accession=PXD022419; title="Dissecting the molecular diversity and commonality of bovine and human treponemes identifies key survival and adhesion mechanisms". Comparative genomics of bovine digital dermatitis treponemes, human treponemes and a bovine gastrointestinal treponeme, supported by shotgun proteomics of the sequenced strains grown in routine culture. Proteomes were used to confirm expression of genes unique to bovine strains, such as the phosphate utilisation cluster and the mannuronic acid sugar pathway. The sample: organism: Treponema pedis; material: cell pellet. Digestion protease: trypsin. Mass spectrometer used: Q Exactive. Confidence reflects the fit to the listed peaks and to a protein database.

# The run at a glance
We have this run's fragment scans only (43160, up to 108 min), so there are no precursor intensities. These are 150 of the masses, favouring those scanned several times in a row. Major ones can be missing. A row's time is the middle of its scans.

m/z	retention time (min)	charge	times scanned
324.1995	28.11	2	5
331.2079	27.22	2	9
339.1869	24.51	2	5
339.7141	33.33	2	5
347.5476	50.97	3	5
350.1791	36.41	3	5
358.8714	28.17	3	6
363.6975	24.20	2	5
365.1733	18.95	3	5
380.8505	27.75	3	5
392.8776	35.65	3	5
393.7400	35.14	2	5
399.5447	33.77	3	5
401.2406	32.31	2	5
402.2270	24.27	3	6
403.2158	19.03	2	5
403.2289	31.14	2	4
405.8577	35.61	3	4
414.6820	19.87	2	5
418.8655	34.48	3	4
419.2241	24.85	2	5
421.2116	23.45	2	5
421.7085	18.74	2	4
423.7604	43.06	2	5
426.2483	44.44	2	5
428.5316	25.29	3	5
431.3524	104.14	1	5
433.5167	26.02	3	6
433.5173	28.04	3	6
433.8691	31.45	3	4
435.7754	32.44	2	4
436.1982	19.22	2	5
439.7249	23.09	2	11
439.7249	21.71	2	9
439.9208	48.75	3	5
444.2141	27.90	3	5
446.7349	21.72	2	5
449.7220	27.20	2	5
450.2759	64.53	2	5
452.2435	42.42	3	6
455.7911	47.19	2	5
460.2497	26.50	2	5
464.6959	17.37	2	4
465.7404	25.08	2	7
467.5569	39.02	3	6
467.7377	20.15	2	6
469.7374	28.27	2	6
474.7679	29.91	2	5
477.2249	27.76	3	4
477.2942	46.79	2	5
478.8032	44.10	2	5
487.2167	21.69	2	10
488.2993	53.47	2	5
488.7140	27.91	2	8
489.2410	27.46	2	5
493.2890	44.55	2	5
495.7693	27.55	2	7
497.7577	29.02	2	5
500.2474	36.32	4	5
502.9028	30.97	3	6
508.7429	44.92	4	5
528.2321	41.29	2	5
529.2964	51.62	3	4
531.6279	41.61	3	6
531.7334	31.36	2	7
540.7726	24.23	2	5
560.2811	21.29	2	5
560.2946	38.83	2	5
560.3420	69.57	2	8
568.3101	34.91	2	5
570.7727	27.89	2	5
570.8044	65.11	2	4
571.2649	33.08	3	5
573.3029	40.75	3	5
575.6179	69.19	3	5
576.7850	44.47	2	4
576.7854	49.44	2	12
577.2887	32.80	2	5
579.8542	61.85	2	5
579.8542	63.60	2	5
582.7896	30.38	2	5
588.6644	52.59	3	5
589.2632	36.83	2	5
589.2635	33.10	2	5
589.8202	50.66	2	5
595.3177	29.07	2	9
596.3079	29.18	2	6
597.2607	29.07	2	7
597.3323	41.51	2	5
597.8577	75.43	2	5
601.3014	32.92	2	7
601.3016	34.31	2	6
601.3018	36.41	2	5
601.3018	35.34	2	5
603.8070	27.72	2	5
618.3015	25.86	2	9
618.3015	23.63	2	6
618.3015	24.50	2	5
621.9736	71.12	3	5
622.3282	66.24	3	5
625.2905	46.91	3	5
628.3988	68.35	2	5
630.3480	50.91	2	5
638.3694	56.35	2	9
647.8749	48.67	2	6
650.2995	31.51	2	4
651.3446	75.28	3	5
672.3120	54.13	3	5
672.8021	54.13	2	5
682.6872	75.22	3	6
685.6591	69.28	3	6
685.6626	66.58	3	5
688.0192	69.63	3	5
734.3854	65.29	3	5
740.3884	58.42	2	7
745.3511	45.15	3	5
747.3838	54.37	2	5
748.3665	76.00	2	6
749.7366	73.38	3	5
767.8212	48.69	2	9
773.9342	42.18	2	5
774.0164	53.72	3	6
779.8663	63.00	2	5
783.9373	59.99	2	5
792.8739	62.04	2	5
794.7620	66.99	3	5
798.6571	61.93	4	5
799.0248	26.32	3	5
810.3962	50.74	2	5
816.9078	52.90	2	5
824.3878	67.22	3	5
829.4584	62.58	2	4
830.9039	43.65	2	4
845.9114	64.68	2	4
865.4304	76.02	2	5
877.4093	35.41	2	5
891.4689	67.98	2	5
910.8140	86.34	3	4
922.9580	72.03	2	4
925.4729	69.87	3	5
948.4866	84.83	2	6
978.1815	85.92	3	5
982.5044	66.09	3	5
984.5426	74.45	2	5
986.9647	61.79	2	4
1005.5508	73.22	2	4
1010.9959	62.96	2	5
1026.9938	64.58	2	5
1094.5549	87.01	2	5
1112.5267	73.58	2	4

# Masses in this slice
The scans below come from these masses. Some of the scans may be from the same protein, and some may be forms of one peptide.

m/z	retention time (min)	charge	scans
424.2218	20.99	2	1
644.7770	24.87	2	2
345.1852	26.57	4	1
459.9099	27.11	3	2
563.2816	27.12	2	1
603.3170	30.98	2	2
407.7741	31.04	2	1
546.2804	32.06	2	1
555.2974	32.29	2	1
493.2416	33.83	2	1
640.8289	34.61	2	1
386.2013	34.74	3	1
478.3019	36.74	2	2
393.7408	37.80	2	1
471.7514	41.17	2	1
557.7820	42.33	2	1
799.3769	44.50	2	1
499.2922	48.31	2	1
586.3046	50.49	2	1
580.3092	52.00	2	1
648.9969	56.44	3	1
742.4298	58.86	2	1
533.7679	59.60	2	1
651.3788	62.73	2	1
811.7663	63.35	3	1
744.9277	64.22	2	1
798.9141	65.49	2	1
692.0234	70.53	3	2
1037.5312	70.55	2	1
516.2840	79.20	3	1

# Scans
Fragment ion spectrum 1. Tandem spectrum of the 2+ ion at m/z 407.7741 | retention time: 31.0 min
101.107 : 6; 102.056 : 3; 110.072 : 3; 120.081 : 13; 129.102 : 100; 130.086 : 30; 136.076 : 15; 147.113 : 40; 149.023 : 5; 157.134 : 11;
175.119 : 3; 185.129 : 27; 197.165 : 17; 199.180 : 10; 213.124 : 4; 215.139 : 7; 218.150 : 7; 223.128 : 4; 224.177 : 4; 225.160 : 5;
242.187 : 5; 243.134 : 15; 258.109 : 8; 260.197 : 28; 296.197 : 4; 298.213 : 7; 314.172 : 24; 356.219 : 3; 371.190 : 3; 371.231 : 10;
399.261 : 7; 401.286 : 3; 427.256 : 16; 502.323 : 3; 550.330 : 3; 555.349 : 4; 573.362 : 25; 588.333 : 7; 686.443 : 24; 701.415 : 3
Matched peaks: 147.113 y1+; 260.197 y2+; 502.323 y4+; 573.362 y5+; 686.443 y6+; 242.187 b2+; 555.349 b5+; 129.102 y1-H2O+; 130.086 y1-NH3+; 371.231 y3-H2O+; 224.177 b2-H2O+; 225.160 b2-NH3+; 296.197 b3-NH3+; 101.107 a1+; 399.261 prec-NH3++; 298.213 internal-LAL; 314.172 internal-ALE; 356.219 internal-LEI; 427.256 internal-LALE; 102.056 Imm-E
ID: KLALEIK (0.95)
From: Small ribosomal subunit protein bS18 (rpsR, A0AA87NP69, Treponema medium)

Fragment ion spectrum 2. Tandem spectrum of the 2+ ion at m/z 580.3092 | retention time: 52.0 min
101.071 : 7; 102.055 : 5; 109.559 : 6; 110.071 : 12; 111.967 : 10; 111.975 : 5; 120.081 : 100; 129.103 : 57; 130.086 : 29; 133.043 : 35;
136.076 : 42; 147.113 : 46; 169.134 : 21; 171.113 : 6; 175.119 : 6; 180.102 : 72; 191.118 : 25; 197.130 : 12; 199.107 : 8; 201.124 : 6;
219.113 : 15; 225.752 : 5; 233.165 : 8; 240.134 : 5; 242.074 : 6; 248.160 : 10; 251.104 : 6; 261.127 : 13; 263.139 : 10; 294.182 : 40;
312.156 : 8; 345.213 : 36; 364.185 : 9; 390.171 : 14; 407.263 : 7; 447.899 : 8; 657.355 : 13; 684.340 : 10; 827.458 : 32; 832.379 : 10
Matched peaks: 147.113 y1+; 294.182 y2+; 407.263 y3+; 657.355 y5+; 261.127 b2+; 390.171 b3+; 129.103 y1-H2O+; 130.086 y1-NH3+; 197.130 b2-CH4SO+; 364.185 internal-LSY; 102.055 Imm-E; 120.081 Imm-F; 136.076 Imm-Y
ID: IM[Oxidation]ELSYIFK (0.99)
From: DHH super (TPE_0165, S6A2I0, Treponema pedis)

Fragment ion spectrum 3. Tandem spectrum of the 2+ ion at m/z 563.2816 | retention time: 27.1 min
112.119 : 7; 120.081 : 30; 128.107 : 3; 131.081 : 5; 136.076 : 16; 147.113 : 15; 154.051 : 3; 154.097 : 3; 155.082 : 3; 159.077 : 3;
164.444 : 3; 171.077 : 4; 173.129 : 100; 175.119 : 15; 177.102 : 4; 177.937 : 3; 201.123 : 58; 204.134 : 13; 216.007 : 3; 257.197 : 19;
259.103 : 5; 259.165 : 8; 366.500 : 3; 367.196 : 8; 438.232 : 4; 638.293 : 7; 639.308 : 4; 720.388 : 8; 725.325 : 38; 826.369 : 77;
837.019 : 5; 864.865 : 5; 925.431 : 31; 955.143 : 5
Matched peaks: 175.119 y1+; 638.293 y5+; 725.325 y6+; 826.369 y7+; 925.431 y8+; 201.123 b2+; 173.129 a2+; 259.103 internal-SGN; 136.076 Imm-Y
ID: SLVTSGNYER (0.90)
From: FAD:protein FMN transferase (TPE_2297, S6A4T9, Treponema pedis)

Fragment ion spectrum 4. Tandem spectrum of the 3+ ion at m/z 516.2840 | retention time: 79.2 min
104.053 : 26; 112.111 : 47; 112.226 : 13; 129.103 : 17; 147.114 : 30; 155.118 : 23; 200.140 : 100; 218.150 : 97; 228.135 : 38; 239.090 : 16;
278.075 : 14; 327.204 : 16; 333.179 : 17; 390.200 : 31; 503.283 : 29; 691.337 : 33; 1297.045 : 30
Matched peaks: 147.114 y1+; 218.150 y2+; 333.179 y3+; 390.200 y4+; 503.283 y5+; 228.135 b2+; 327.204 b3+; 129.103 y1-H2O+; 200.140 a2+; 104.053 Imm-M
ID: NIVLAMLTGMIGDAK (0.99)
From: DHH super (TPE_0165, S6A2I0, Treponema pedis)

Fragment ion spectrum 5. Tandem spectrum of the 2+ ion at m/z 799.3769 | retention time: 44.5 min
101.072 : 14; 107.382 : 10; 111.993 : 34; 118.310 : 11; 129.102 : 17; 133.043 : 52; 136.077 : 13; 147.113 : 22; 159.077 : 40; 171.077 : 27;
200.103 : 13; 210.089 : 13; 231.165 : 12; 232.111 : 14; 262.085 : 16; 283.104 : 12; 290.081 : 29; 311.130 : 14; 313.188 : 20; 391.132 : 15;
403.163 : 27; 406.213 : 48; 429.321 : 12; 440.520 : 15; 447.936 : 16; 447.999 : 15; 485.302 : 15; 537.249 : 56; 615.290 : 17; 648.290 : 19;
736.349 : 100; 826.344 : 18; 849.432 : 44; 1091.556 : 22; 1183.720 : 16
Matched peaks: 147.113 y1+; 406.213 y3+; 537.249 y4+; 736.349 y6+; 849.432 y7+; 1091.556 y9+; 159.077 b2+; 129.102 y1-H2O+; 648.290 y5-NH3+; 200.103 internal-AQ; 262.085 internal-TC[Carbamidomethyl]; 290.081 internal-C[Carbamidomethyl]E; 313.188 internal-IAQ; 391.132 internal-TC[Carbamidomethyl]E; 403.163 internal-C[Carbamidomethyl]EI; 101.072 Imm-Q; 133.043 Imm-C(cam)
ID: ASSTC[Carbamidomethyl]EIIAQMC[Carbamidomethyl]VK (0.99)
From: DHH super (TPE_0165, S6A2I0, Treponema pedis)

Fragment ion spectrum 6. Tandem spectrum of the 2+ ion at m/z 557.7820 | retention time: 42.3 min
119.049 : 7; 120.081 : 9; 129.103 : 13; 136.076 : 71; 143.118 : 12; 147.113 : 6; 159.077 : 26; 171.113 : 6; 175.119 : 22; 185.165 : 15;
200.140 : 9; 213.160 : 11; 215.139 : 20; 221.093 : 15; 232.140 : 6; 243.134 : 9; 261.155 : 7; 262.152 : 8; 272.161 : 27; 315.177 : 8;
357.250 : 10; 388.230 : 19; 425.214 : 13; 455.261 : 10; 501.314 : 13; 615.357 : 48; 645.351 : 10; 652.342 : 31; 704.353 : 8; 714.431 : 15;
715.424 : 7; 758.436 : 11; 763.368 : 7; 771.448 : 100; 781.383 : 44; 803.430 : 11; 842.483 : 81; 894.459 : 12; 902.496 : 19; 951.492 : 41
Matched peaks: 175.119 y1+; 262.152 y2+; 425.214 y3+; 652.342 y5+; 781.383 y6+; 951.492 y8+; 221.093 b2+; 763.368 y6-H2O+; 136.076 Imm-Y
ID: YGIENLYSR (0.99)
From: DHH super (TPE_0165, S6A2I0, Treponema pedis)
Probable co-eluting peptide: TGLAGVNLGVGR (2+, m/z 557.32): 159.077 b2+; 232.140 y2+; 272.161 b3+; 388.230 y4+; 501.314 y5+; 615.357 y6+; 714.431 y7+; 771.448 y8+; 842.483 y9+

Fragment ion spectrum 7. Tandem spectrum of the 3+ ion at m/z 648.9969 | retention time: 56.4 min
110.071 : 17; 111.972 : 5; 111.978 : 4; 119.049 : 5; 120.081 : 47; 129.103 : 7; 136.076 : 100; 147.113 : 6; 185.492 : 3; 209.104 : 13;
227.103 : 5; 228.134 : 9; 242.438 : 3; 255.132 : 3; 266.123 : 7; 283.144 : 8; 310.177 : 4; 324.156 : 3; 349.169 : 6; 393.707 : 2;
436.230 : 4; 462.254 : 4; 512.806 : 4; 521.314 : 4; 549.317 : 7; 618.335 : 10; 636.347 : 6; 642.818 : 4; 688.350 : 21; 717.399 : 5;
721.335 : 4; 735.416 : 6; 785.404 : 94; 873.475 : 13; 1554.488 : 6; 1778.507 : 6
Matched peaks: 147.113 y1+; 349.169 y3+; 462.254 y4+; 688.350 y6+; 785.404 y7+; 209.104 b2+; 266.123 b3+; 436.230 b5+; 549.317 b6+; 636.347 b7+; 735.416 b8+; 129.103 y1-H2O+; 618.335 b7-H2O+; 717.399 b8-H2O+; 227.103 internal-PE; 228.134 internal-GLG; 324.156 internal-PPE; 110.071 Imm-H; 120.081 Imm-F; 136.076 Imm-Y
ID: AHGLGLSVYFDPPEISDK (0.99)
From: DHH super (TPE_0165, S6A2I0, Treponema pedis)

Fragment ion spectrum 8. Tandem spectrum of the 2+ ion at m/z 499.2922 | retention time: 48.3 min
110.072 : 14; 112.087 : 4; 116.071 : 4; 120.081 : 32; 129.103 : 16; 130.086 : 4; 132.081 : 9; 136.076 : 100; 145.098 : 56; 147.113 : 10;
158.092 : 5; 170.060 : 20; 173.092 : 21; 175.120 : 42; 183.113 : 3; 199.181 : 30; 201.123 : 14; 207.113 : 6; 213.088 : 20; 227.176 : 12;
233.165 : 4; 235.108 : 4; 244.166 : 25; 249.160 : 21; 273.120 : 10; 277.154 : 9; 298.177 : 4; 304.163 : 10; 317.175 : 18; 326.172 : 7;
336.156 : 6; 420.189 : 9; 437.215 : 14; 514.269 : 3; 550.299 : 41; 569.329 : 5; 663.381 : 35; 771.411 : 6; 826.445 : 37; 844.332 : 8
Matched peaks: 147.113 y1+; 244.166 y2+; 569.329 y5+; 771.411 y7+; 227.176 b2+; 129.103 y1-H2O+; 130.086 y1-NH3+; 199.181 a2+
ID: LLAMPDIPK (0.90)
From: DHH super (TPE_0165, S6A2I0, Treponema pedis)
Probable co-eluting peptide: TAYLLFDR (2+, m/z 499.77): 173.092 b2+; 175.120 y1+; 336.156 b3+; 437.215 y3+; 550.299 y4+; 663.381 y5+; 826.445 y6+

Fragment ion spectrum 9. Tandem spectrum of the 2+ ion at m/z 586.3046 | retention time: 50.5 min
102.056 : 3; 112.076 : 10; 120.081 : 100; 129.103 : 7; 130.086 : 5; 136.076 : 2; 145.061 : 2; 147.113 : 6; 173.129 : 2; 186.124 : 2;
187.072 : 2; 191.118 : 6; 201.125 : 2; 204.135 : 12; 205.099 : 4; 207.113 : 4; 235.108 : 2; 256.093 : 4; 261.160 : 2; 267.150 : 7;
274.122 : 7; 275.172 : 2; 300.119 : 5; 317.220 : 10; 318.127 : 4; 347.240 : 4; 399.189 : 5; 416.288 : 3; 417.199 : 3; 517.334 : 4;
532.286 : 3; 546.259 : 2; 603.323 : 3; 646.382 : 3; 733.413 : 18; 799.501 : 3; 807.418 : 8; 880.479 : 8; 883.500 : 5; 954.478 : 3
Matched peaks: 147.113 y1+; 204.135 y2+; 317.220 y3+; 416.288 y4+; 517.334 y5+; 646.382 y6+; 733.413 y7+; 880.479 y8+; 145.061 b2+; 129.103 y1-H2O+; 130.086 y1-NH3+; 186.124 y2-H2O+; 274.122 b3-H2O+; 173.129 internal-TV-CO; 201.125 internal-TV; 207.113 internal-SF-CO; 235.108 internal-SF; 417.199 internal-SETV; 102.056 Imm-E; 120.081 Imm-F
ID: GSFFSETVLGK (0.99)
From: Iron-containing alcohol dehydrogenase (TPE_0507, S5ZY94, Treponema pedis)
Probable co-eluting peptide: AFFGFAGSVNR (2+, m/z 586.80): 532.286 y5+; 603.323 y6+; 807.418 y8+; 954.478 y9+

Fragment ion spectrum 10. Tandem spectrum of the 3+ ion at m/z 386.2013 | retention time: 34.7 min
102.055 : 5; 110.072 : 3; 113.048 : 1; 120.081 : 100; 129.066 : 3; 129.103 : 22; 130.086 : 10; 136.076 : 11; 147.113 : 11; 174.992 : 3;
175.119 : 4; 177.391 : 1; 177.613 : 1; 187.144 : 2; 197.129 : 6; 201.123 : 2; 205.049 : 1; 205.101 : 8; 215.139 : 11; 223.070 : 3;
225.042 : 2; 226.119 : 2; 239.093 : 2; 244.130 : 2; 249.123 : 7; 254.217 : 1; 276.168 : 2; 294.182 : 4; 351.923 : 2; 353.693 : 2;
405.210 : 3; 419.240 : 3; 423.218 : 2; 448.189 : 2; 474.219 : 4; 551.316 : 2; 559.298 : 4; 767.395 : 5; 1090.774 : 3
Matched peaks: 147.113 y1+; 294.182 y2+; 423.218 y3+; 551.316 y4+; 276.168 y4++; 767.395 y6+; 129.103 y1-H2O+; 130.086 y1-NH3+; 405.210 y3-H2O+; 249.123 a2+; 187.144 internal-IT-CO; 197.129 internal-IT-H2O; 215.139 internal-IT; 244.130 internal-DK; 474.219 internal-TDKE; 102.055 Imm-E; 120.081 Imm-F
ID: FEITDKEFK (0.85)
From: FAD:protein FMN transferase (TPE_2297, S6A4T9, Treponema pedis)

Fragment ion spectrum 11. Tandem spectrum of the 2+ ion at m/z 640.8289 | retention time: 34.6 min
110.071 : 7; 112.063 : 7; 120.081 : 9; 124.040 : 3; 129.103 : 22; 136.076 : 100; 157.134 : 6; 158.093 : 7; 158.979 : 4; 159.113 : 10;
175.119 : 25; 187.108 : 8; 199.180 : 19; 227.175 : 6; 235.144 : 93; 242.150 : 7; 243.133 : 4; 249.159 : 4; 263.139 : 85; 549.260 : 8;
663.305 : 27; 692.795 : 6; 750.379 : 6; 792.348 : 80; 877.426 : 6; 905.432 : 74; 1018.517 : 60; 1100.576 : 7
Matched peaks: 175.119 y1+; 549.260 y5+; 663.305 y6+; 792.348 y7+; 905.432 y8+; 1018.517 y9+; 263.139 b2+; 158.093 y1-NH3+; 235.144 a2+; 199.180 internal-LI-CO; 227.175 internal-LI; 243.133 internal-IE; 136.076 Imm-Y
ID: VYLIENTSGER (0.99)
From: Lipoprotein (TPE_0380, S6A2Q3, Treponema pedis)

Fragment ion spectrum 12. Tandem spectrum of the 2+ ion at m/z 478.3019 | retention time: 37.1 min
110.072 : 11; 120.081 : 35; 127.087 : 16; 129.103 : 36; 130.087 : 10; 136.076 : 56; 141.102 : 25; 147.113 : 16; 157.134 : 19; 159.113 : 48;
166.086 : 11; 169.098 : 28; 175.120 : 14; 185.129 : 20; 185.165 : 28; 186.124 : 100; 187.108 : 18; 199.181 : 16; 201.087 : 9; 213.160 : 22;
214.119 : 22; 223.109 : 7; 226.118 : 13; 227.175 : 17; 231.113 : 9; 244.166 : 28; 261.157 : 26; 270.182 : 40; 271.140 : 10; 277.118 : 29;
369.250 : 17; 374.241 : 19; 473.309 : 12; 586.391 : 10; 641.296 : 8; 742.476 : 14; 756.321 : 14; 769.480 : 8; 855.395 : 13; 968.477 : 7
Matched peaks: 147.113 y1+; 261.157 y2+; 374.241 y3+; 473.309 y4+; 586.391 y5+; 742.476 y7+; 214.119 b2+; 271.140 b3+; 129.103 y1-H2O+; 130.087 y1-NH3+; 186.124 a2+; 270.182 internal-GVI; 369.250 internal-VGVI
ID: NVGVIVLNK (0.99)
From: DHH super (TPE_0165, S6A2I0, Treponema pedis)

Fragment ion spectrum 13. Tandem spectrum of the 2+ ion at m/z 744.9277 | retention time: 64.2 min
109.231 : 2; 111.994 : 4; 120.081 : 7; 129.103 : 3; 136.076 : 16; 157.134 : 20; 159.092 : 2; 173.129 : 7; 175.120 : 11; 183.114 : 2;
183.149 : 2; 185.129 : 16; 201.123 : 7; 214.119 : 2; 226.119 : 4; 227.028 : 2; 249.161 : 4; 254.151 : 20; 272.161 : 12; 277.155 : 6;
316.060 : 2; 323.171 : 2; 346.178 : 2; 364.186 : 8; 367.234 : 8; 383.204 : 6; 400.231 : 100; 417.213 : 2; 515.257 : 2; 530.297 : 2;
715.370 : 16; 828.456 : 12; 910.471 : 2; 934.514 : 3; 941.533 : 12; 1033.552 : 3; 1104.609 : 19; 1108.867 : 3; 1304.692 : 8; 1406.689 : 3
Matched peaks: 175.120 y1+; 400.231 y3+; 515.257 y4+; 715.370 y6+; 828.456 y7+; 941.533 y8+; 1104.609 y9+; 185.129 b2+; 272.161 b3+; 383.204 y3-NH3+; 254.151 b3-H2O+; 367.234 b4-H2O+; 530.297 b5-H2O+; 157.134 a2+; 173.129 internal-IS-CO; 183.114 internal-IS-H2O; 201.123 internal-IS; 226.119 internal-PQ; 249.161 internal-IY-CO; 277.155 internal-IY; 346.178 internal-SIY-H2O; 364.186 internal-SIY; 136.076 Imm-Y
ID: AISIYLLSLDPQR (0.99)
From: Iron-containing alcohol dehydrogenase (TPE_0507, S5ZY94, Treponema pedis)

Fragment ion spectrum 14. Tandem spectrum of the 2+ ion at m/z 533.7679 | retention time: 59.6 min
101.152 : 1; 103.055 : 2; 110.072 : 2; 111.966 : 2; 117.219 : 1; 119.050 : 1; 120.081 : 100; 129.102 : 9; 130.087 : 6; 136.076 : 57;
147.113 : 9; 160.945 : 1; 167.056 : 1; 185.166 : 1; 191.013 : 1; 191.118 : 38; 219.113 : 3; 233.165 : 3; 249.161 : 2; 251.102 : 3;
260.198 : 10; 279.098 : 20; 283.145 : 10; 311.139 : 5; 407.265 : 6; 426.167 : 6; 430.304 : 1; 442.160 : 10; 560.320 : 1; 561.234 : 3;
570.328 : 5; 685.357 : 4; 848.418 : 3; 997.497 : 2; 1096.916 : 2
Matched peaks: 147.113 y1+; 260.198 y2+; 407.265 y3+; 570.328 y4+; 685.357 y5+; 848.418 y6+; 219.113 b2+; 129.102 y1-H2O+; 130.087 y1-NH3+; 191.118 a2+; 251.102 internal-YD-CO; 279.098 internal-YD; 283.145 internal-FY-CO; 311.139 internal-FY; 426.167 internal-FYD; 442.160 internal-YDY; 120.081 Imm-F; 136.076 Imm-Y
ID: AFYDYFLK (0.99)
From: DHH super (TPE_0165, S6A2I0, Treponema pedis)

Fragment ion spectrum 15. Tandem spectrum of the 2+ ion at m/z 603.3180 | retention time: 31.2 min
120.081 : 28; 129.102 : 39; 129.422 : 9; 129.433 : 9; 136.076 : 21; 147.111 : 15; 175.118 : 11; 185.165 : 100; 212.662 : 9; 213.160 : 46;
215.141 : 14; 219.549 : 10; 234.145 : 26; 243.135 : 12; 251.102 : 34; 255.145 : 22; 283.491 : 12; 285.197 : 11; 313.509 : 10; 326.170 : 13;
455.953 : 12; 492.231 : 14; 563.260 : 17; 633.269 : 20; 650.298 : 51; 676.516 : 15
Matched peaks: 147.111 y1+; 234.145 y2+; 492.231 y4+; 563.260 y5+; 650.298 y6+; 213.160 b2+; 129.102 y1-H2O+; 633.269 y6-NH3+; 185.165 a2+; 215.141 internal-TL; 243.135 internal-LE
ID: VLETLSAEESK (0.99)
From: DHH super (TPE_0165, S6A2I0, Treponema pedis)

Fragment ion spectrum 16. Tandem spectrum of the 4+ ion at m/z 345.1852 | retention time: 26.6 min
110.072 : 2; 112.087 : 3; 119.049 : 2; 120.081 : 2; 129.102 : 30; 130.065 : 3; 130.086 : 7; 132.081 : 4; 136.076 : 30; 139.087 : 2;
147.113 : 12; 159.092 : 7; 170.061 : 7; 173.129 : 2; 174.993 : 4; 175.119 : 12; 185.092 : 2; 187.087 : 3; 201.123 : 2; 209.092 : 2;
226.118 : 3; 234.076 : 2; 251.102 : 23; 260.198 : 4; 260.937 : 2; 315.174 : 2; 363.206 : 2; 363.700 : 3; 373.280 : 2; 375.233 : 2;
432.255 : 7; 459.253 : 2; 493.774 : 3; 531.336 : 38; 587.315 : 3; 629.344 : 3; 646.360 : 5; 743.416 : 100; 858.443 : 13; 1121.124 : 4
Matched peaks: 175.119 y1+; 531.336 y4+; 646.360 y5+; 743.416 y6+; 858.443 y7+; 493.774 y8++; 315.174 y5-NH3++; 363.206 y6-H2O++; 363.700 y6-NH3++; 201.123 a2+; 112.087 Imm-R-NH3; 136.076 Imm-Y
ID: IDYKDPDSLRR (0.99)
From: Small ribosomal subunit protein bS18 (rpsR, A0AA87NP69, Treponema medium)

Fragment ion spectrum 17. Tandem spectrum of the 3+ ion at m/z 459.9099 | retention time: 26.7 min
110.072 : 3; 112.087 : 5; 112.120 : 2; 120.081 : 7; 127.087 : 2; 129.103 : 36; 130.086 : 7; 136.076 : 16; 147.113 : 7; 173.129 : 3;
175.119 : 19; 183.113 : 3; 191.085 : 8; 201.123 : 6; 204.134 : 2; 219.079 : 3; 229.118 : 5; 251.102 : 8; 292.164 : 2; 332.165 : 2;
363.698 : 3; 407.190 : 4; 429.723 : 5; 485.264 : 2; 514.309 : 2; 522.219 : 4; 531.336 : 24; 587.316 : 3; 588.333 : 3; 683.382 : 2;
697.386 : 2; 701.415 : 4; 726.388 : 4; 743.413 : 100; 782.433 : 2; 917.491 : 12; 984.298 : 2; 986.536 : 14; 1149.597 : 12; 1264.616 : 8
Same neutral mass as scan 16, in a different charge state and at about the same time. The peaks in common include scan 16's y1+, y4+ and y6+.
Matched peaks: 175.119 y1+; 531.336 y4+; 743.413 y6+; 429.723 y7++; 986.536 y8+; 1149.597 y9+; 1264.616 y10+; 229.118 b2+; 514.309 y4-NH3+; 726.388 y6-NH3+; 363.698 y6-NH3++; 201.123 a2+; 292.164 internal-YK; 407.190 internal-DYK; 522.219 internal-DYKD; 112.087 Imm-R-NH3; 136.076 Imm-Y
ID: IDYKDPDSLRR (0.99)
From: Small ribosomal subunit protein bS18 (rpsR, A0AA87NP69, Treponema medium)

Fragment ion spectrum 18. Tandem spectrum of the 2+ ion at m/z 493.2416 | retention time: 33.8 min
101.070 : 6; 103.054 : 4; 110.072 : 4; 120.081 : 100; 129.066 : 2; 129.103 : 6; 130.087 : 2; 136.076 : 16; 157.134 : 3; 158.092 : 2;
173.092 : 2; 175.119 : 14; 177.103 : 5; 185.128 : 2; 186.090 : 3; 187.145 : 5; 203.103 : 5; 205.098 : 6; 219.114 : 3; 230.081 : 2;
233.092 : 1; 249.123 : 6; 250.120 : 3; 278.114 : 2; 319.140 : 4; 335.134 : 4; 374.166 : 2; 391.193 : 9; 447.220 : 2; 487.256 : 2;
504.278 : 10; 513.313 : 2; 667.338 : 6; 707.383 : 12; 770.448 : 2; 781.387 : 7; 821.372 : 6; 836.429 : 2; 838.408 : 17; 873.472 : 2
Matched peaks: 175.119 y1+; 391.193 y3+; 504.278 y4+; 667.338 y5+; 781.387 y6+; 838.408 y7+; 205.098 b2+; 319.140 b3+; 158.092 y1-NH3+; 374.166 y3-NH3+; 487.256 y4-NH3+; 821.372 y7-NH3+; 177.103 a2+; 250.120 internal-NY-CO; 278.114 internal-NY; 335.134 internal-GNY; 120.081 Imm-F; 136.076 Imm-Y
ID: FGNYLSER (0.99)
From: DHH super (TPE_0165, S6A2I0, Treponema pedis)

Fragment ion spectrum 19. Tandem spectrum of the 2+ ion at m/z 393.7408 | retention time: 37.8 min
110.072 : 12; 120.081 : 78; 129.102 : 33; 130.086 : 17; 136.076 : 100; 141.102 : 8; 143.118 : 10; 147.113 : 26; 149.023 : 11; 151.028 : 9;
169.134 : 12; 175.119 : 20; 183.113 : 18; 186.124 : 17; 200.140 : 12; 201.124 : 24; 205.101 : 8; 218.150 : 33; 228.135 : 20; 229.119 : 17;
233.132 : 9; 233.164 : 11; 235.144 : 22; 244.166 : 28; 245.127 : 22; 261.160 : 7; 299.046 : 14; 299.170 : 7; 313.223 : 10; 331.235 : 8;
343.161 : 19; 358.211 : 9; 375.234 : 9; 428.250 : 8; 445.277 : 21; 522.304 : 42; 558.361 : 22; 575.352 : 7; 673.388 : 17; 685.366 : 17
Matched peaks: 147.113 y1+; 218.150 y2+; 331.235 y3+; 445.277 y5+; 558.361 y6+; 673.388 y7+; 229.119 b2+; 129.102 y1-H2O+; 130.086 y1-NH3+; 200.140 y2-H2O+; 313.223 y3-H2O+; 428.250 y5-NH3+; 201.124 a2+; 228.135 internal-LGG; 299.170 internal-GGIA; 343.161 internal-DLGG
ID: LDLGGIAK (0.99)
From: FAD:protein FMN transferase (TPE_2297, S6A4T9, Treponema pedis)

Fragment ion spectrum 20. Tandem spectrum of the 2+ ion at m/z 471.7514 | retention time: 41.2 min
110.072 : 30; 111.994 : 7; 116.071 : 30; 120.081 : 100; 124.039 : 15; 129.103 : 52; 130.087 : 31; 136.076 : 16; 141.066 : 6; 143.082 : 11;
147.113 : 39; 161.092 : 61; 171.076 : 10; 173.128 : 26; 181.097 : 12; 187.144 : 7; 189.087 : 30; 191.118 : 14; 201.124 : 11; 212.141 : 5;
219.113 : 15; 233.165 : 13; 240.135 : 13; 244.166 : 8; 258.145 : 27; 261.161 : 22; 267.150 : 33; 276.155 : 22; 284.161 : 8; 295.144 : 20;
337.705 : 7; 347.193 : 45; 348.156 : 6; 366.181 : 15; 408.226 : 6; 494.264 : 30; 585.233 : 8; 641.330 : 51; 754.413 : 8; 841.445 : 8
Matched peaks: 147.113 y1+; 276.155 y2+; 347.193 y3+; 494.264 y4+; 641.330 y5+; 754.413 y6+; 841.445 y7+; 189.087 b2+; 129.103 y1-H2O+; 130.087 y1-NH3+; 258.145 y2-H2O+; 171.076 b2-H2O+; 284.161 b3-H2O+; 161.092 a2+; 173.128 internal-SI-CO; 191.118 internal-FA-CO; 201.124 internal-SI; 219.113 internal-FA; 233.165 internal-IF-CO; 261.161 internal-IF; 267.150 internal-FF-CO; 295.144 internal-FF; 348.156 internal-FAE; 366.181 internal-FFA; 408.226 internal-IFF; 120.081 Imm-F
ID: TSIFFAEK (0.99)
From: FAD:protein FMN transferase (TPE_2297, S6A4T9, Treponema pedis)

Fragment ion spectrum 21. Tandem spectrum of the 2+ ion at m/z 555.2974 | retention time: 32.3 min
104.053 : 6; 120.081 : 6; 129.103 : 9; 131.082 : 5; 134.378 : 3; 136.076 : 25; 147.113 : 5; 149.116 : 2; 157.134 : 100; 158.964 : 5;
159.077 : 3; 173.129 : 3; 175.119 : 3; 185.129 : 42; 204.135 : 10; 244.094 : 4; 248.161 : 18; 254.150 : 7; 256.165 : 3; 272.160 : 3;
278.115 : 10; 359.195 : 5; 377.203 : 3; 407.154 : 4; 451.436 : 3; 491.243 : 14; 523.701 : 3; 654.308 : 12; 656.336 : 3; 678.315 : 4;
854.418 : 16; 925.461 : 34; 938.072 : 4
Matched peaks: 147.113 y1+; 248.161 y2+; 377.203 y3+; 491.243 y4+; 654.308 y5+; 854.418 y7+; 925.461 y8+; 185.129 b2+; 256.165 b3+; 129.103 y1-H2O+; 359.195 y3-H2O+; 157.134 a2+; 131.082 internal-AS-CO; 159.077 internal-AS; 244.094 internal-NE; 254.150 internal-IAS-H2O; 272.160 internal-IAS; 278.115 internal-YN; 407.154 internal-YNE; 136.076 Imm-Y
ID: AIASLYNETK (0.99)
From: Iron-containing alcohol dehydrogenase (TPE_0507, S5ZY94, Treponema pedis)

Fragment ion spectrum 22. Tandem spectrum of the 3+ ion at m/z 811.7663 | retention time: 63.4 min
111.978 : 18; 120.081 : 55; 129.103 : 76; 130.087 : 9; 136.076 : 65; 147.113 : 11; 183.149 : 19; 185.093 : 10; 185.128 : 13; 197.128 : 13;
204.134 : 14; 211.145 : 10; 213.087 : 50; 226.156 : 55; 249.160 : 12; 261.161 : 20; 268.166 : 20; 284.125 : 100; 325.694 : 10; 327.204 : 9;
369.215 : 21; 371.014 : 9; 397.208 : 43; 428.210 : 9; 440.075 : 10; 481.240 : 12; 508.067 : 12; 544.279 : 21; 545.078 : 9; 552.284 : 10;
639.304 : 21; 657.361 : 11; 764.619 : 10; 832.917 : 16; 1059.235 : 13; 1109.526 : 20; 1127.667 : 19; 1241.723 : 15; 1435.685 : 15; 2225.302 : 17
Matched peaks: 147.113 y1+; 204.134 y2+; 481.240 y5+; 639.304 y7+; 1109.526 y11+; 211.145 b2+; 397.208 b4+; 657.361 b6+; 129.103 y1-H2O+; 130.087 y1-NH3+; 183.149 a2+; 369.215 a4+; 284.125 internal-PDA; 327.204 internal-TPK; 544.279 internal-PDAIF; 120.081 Imm-F; 136.076 Imm-Y
ID: IPDAIFILDTPKPEMISAGGYGK (0.90)
From: DHH super (TPE_0165, S6A2I0, Treponema pedis)

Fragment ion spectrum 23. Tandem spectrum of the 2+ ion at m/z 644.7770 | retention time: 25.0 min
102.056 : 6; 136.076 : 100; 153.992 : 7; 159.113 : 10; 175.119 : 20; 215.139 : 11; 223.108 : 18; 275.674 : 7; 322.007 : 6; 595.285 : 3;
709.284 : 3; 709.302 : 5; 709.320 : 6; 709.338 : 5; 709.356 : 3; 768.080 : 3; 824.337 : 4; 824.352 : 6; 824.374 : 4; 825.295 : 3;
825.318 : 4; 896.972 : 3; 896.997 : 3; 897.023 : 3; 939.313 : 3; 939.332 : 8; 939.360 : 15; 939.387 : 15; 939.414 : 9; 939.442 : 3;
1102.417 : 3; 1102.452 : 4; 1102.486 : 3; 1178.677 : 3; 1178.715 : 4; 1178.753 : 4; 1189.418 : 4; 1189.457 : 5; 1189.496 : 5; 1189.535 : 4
Matched peaks: none made
ID: unknown

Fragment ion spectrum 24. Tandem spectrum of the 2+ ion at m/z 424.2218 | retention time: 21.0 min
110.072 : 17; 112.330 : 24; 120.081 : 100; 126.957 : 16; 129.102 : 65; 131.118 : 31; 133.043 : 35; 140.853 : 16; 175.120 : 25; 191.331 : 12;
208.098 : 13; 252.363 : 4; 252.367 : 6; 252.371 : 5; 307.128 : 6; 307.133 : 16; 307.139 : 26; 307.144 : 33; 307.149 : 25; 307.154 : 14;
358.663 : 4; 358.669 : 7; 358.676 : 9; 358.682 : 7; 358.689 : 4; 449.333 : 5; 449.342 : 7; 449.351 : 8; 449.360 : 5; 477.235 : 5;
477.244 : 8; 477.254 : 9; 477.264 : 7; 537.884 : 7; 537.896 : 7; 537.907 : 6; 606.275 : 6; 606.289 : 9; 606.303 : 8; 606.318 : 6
Matched peaks: 307.144 y2+; 477.244 y4+; 606.289 y5+; 129.102 y1-H2O+; 358.676 y6-H2O++; 133.043 Imm-C(cam)
ID: IQEGLC[Carbamidomethyl]K (0.60)
From: Iron-containing alcohol dehydrogenase (TPE_0507, S5ZY94, Treponema pedis), if the peptide is right

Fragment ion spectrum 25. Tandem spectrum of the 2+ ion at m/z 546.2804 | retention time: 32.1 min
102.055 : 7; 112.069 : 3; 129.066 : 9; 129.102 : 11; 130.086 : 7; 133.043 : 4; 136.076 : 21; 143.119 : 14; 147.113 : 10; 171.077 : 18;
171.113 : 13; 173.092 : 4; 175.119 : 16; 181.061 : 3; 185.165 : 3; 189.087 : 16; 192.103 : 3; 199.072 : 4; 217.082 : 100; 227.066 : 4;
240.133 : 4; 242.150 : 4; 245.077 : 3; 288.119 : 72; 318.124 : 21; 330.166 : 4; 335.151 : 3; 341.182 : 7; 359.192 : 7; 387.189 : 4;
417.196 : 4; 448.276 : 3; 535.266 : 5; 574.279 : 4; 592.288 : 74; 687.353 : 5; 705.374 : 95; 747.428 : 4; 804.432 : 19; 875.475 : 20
Matched peaks: 175.119 y1+; 335.151 y2+; 535.266 y4+; 592.288 y5+; 705.374 y6+; 875.475 y8+; 217.082 b2+; 288.119 b3+; 387.189 b4+; 318.124 y2-NH3+; 417.196 y3-NH3+; 574.279 y5-H2O+; 199.072 b2-H2O+; 189.087 a2+; 359.192 a4+; 143.119 internal-AV-CO; 171.113 internal-AV; 133.043 Imm-C(cam)
ID: TDAVLGTVC[Carbamidomethyl]R (0.99)
From: FAD:protein FMN transferase (TPE_2297, S6A4T9, Treponema pedis)

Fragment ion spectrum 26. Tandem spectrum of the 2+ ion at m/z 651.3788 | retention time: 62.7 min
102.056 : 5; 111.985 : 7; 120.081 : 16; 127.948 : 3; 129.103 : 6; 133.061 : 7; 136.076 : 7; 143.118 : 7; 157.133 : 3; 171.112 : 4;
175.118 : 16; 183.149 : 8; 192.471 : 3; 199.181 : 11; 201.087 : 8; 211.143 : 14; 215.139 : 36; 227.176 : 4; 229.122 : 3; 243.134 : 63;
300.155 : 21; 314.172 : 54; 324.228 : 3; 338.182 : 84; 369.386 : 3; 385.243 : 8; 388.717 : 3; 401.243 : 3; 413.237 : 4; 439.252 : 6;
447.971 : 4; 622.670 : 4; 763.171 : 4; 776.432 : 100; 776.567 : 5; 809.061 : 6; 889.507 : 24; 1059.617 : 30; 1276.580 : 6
Matched peaks: 175.118 y1+; 338.182 y2+; 776.432 y6+; 388.717 y6++; 889.507 y7+; 1059.617 y9+; 243.134 b2+; 314.172 b3+; 413.237 b4+; 215.139 a2+; 385.243 a4+; 143.118 internal-AV-CO; 171.112 internal-AV; 183.149 internal-LP-CO; 199.181 internal-LL-CO; 201.087 internal-EA; 211.143 internal-LP; 227.176 internal-LL; 300.155 internal-EAV; 324.228 internal-LPL; 439.252 internal-PLLD; 102.056 Imm-E; 136.076 Imm-Y
ID: IEAVLPLLDYR (0.99)
From: FAD:protein FMN transferase (TPE_2297, S6A4T9, Treponema pedis)

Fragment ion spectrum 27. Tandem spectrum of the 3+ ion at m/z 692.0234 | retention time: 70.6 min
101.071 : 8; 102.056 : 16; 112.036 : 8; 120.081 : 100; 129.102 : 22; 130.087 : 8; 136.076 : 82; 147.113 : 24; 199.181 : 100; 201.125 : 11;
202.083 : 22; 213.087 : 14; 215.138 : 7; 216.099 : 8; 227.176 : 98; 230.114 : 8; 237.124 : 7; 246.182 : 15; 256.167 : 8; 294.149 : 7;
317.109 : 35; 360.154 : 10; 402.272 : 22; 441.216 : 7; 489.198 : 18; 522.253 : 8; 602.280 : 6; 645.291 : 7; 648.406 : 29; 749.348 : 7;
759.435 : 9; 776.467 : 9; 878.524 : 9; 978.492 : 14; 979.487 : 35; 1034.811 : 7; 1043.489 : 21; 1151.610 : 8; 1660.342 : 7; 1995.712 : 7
Matched peaks: 147.113 y1+; 246.182 y2+; 402.272 y4+; 648.406 y6+; 776.467 y7+; 202.083 b2+; 317.109 b3+; 645.291 b6+; 129.102 y1-H2O+; 130.087 y1-NH3+; 759.435 y7-NH3+; 1151.610 y10-H2O+; 216.099 internal-NT; 230.114 internal-TQ; 256.167 internal-VGV; 101.071 Imm-Q; 102.056 Imm-E; 120.081 Imm-F; 136.076 Imm-Y
ID: SNDINTFIEYTQFVGVVK (0.90)
From: DHH super (TPE_0165, S6A2I0, Treponema pedis)

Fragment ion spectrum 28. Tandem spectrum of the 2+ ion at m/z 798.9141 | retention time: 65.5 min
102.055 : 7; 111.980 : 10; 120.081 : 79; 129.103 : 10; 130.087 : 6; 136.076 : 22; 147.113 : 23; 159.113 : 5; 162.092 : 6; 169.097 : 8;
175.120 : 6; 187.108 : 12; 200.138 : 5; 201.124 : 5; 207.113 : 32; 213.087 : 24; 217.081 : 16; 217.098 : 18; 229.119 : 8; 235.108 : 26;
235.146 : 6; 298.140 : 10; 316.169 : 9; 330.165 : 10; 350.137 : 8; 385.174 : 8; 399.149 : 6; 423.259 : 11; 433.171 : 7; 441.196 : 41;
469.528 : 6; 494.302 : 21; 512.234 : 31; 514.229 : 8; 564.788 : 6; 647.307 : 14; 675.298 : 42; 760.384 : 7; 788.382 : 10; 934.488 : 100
Matched peaks: 147.113 y1+; 423.259 y3+; 494.302 y4+; 934.488 y8+; 235.108 b2+; 760.384 b7+; 129.103 y1-H2O+; 130.087 y1-NH3+; 217.098 b2-H2O+; 316.169 b3-H2O+; 207.113 a2+; 159.113 internal-SV-CO; 169.097 internal-SV-H2O; 187.108 internal-SV; 201.124 internal-DL-CO; 213.087 internal-PD; 217.081 internal-SE; 229.119 internal-DL; 330.165 internal-SEI; 350.137 internal-DAY; 441.196 internal-PDLD; 512.234 internal-PDLDA; 675.298 internal-PDLDAY; 102.055 Imm-E; 120.081 Imm-F; 136.076 Imm-Y
ID: FSVSEIPDLDAYIK (0.90)
From: DHH super (TPE_0165, S6A2I0, Treponema pedis)

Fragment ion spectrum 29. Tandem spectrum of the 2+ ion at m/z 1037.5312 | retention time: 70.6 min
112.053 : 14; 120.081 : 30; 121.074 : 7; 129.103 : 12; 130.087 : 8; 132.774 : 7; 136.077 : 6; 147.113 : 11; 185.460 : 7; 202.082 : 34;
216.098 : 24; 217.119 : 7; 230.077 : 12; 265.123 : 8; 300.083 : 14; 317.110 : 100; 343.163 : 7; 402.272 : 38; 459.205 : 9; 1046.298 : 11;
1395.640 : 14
Same neutral mass as scan 27, in a different charge state and at about the same time. Shared peaks include scan 27's b2+, b3+, y1+ and y4+.
Matched peaks: 147.113 y1+; 402.272 y4+; 202.082 b2+; 317.110 b3+; 129.103 y1-H2O+; 130.087 y1-NH3+; 300.083 b3-NH3+; 216.098 internal-NT; 230.077 internal-ND; 343.163 internal-NDI; 120.081 Imm-F; 136.077 Imm-Y
ID: SNDINTFIEYTQFVGVVK (0.60)
From: DHH super (TPE_0165, S6A2I0, Treponema pedis), if the peptide is right

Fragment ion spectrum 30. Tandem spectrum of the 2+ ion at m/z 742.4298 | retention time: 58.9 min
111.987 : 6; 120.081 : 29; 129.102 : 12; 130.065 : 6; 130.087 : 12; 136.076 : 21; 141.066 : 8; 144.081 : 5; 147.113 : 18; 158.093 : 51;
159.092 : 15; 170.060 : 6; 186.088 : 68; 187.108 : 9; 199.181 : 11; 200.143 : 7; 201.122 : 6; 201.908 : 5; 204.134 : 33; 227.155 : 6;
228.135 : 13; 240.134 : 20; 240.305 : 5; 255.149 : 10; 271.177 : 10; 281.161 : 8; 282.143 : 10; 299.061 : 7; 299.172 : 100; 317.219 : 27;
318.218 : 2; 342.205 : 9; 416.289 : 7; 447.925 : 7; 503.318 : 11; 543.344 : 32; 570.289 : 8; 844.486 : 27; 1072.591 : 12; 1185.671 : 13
Matched peaks: 147.113 y1+; 204.134 y2+; 317.219 y3+; 416.289 y4+; 503.318 y5+; 844.486 y9+; 1072.591 y11+; 1185.671 y12+; 186.088 b2+; 299.172 b3+; 129.102 y1-H2O+; 130.087 y1-NH3+; 187.108 y2-NH3+; 281.161 b3-H2O+; 282.143 b3-NH3+; 158.093 a2+; 271.177 a3+; 201.122 internal-IS; 228.135 internal-NI; 342.205 internal-LID
ID: NALIDLGGNISVIGK (0.99)
From: FAD:protein FMN transferase (TPE_2297, S6A4T9, Treponema pedis)

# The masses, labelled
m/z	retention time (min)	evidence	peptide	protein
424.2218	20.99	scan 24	IQEGLC[Carbamidomethyl]K (uncertain)	Iron-containing alcohol dehydrogenase (S5ZY94), if the peptide is right
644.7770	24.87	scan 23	unknown	-
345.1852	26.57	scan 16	IDYKDPDSLRR	rpsR
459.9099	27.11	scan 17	IDYKDPDSLRR	rpsR
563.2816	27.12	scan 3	SLVTSGNYER	FAD:protein FMN transferase (S6A4T9)
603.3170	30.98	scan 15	VLETLSAEESK	DHH super (S6A2I0)
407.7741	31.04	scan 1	KLALEIK	rpsR
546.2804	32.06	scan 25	TDAVLGTVC[Carbamidomethyl]R	FAD:protein FMN transferase (S6A4T9)
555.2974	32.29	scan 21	AIASLYNETK	Iron-containing alcohol dehydrogenase (S5ZY94)
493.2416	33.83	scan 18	FGNYLSER	DHH super (S6A2I0)
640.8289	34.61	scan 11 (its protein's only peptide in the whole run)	VYLIENTSGER	Lipoprotein (S6A2Q3) (rests on one peptide)
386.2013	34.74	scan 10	FEITDKEFK	FAD:protein FMN transferase (S6A4T9)
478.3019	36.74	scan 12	NVGVIVLNK	DHH super (S6A2I0)
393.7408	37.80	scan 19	LDLGGIAK	FAD:protein FMN transferase (S6A4T9)
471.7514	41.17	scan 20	TSIFFAEK	FAD:protein FMN transferase (S6A4T9)
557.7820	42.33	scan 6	YGIENLYSR	DHH super (S6A2I0)
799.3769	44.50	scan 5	ASSTC[Carbamidomethyl]EIIAQMC[Carbamidomethyl]VK	DHH super (S6A2I0)
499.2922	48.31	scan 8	LLAMPDIPK	DHH super (S6A2I0)
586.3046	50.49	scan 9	GSFFSETVLGK	Iron-containing alcohol dehydrogenase (S5ZY94)
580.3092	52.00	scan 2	IM[Oxidation]ELSYIFK	DHH super (S6A2I0)
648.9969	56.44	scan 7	AHGLGLSVYFDPPEISDK	DHH super (S6A2I0)
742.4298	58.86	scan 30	NALIDLGGNISVIGK	FAD:protein FMN transferase (S6A4T9)
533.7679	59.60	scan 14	AFYDYFLK	DHH super (S6A2I0)
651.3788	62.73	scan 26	IEAVLPLLDYR	FAD:protein FMN transferase (S6A4T9)
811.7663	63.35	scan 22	IPDAIFILDTPKPEMISAGGYGK	DHH super (S6A2I0)
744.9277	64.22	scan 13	AISIYLLSLDPQR	Iron-containing alcohol dehydrogenase (S5ZY94)
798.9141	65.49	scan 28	FSVSEIPDLDAYIK	DHH super (S6A2I0)
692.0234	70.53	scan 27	SNDINTFIEYTQFVGVVK	DHH super (S6A2I0)
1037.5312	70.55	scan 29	SNDINTFIEYTQFVGVVK (uncertain)	DHH super (S6A2I0), if the peptide is right
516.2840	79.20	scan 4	NIVLAMLTGMIGDAK	DHH super (S6A2I0)

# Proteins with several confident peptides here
- Scans 1, 16 and 17: 2 peptides of Small ribosomal subunit protein bS18 (rpsR, A0AA87NP69, Treponema medium). These scans cover residues 50-60 and 83-89 of its 102 residues.
- Scans 2, 4, 5, 6, 7, 8, 12, 14, 15, 18, 22, 27 and 28: 13 peptides of DHH super (TPE_0165, S6A2I0, Treponema pedis). These scans cover residues 105-127, 129-137, 162-175, 186-217, 221-228, 254-264, 269-286, 289-306, 316-333 and 372-385 of its 407 residues. Scan 29 may belong here too.
- Scans 3, 10, 19, 20, 25, 26 and 30: 7 peptides of FAD:protein FMN transferase (TPE_2297, S6A4T9, Treponema pedis). These scans cover residues 37-46, 117-124, 168-178, 201-208, 226-240, 271-280 and 371-379 of its 383 residues.
- Scans 9, 13 and 21: 3 peptides of Iron-containing alcohol dehydrogenase (TPE_0507, S5ZY94, Treponema pedis). These scans cover residues 105-114 and 207-230 of its 383 residues. Scan 24 may belong here too.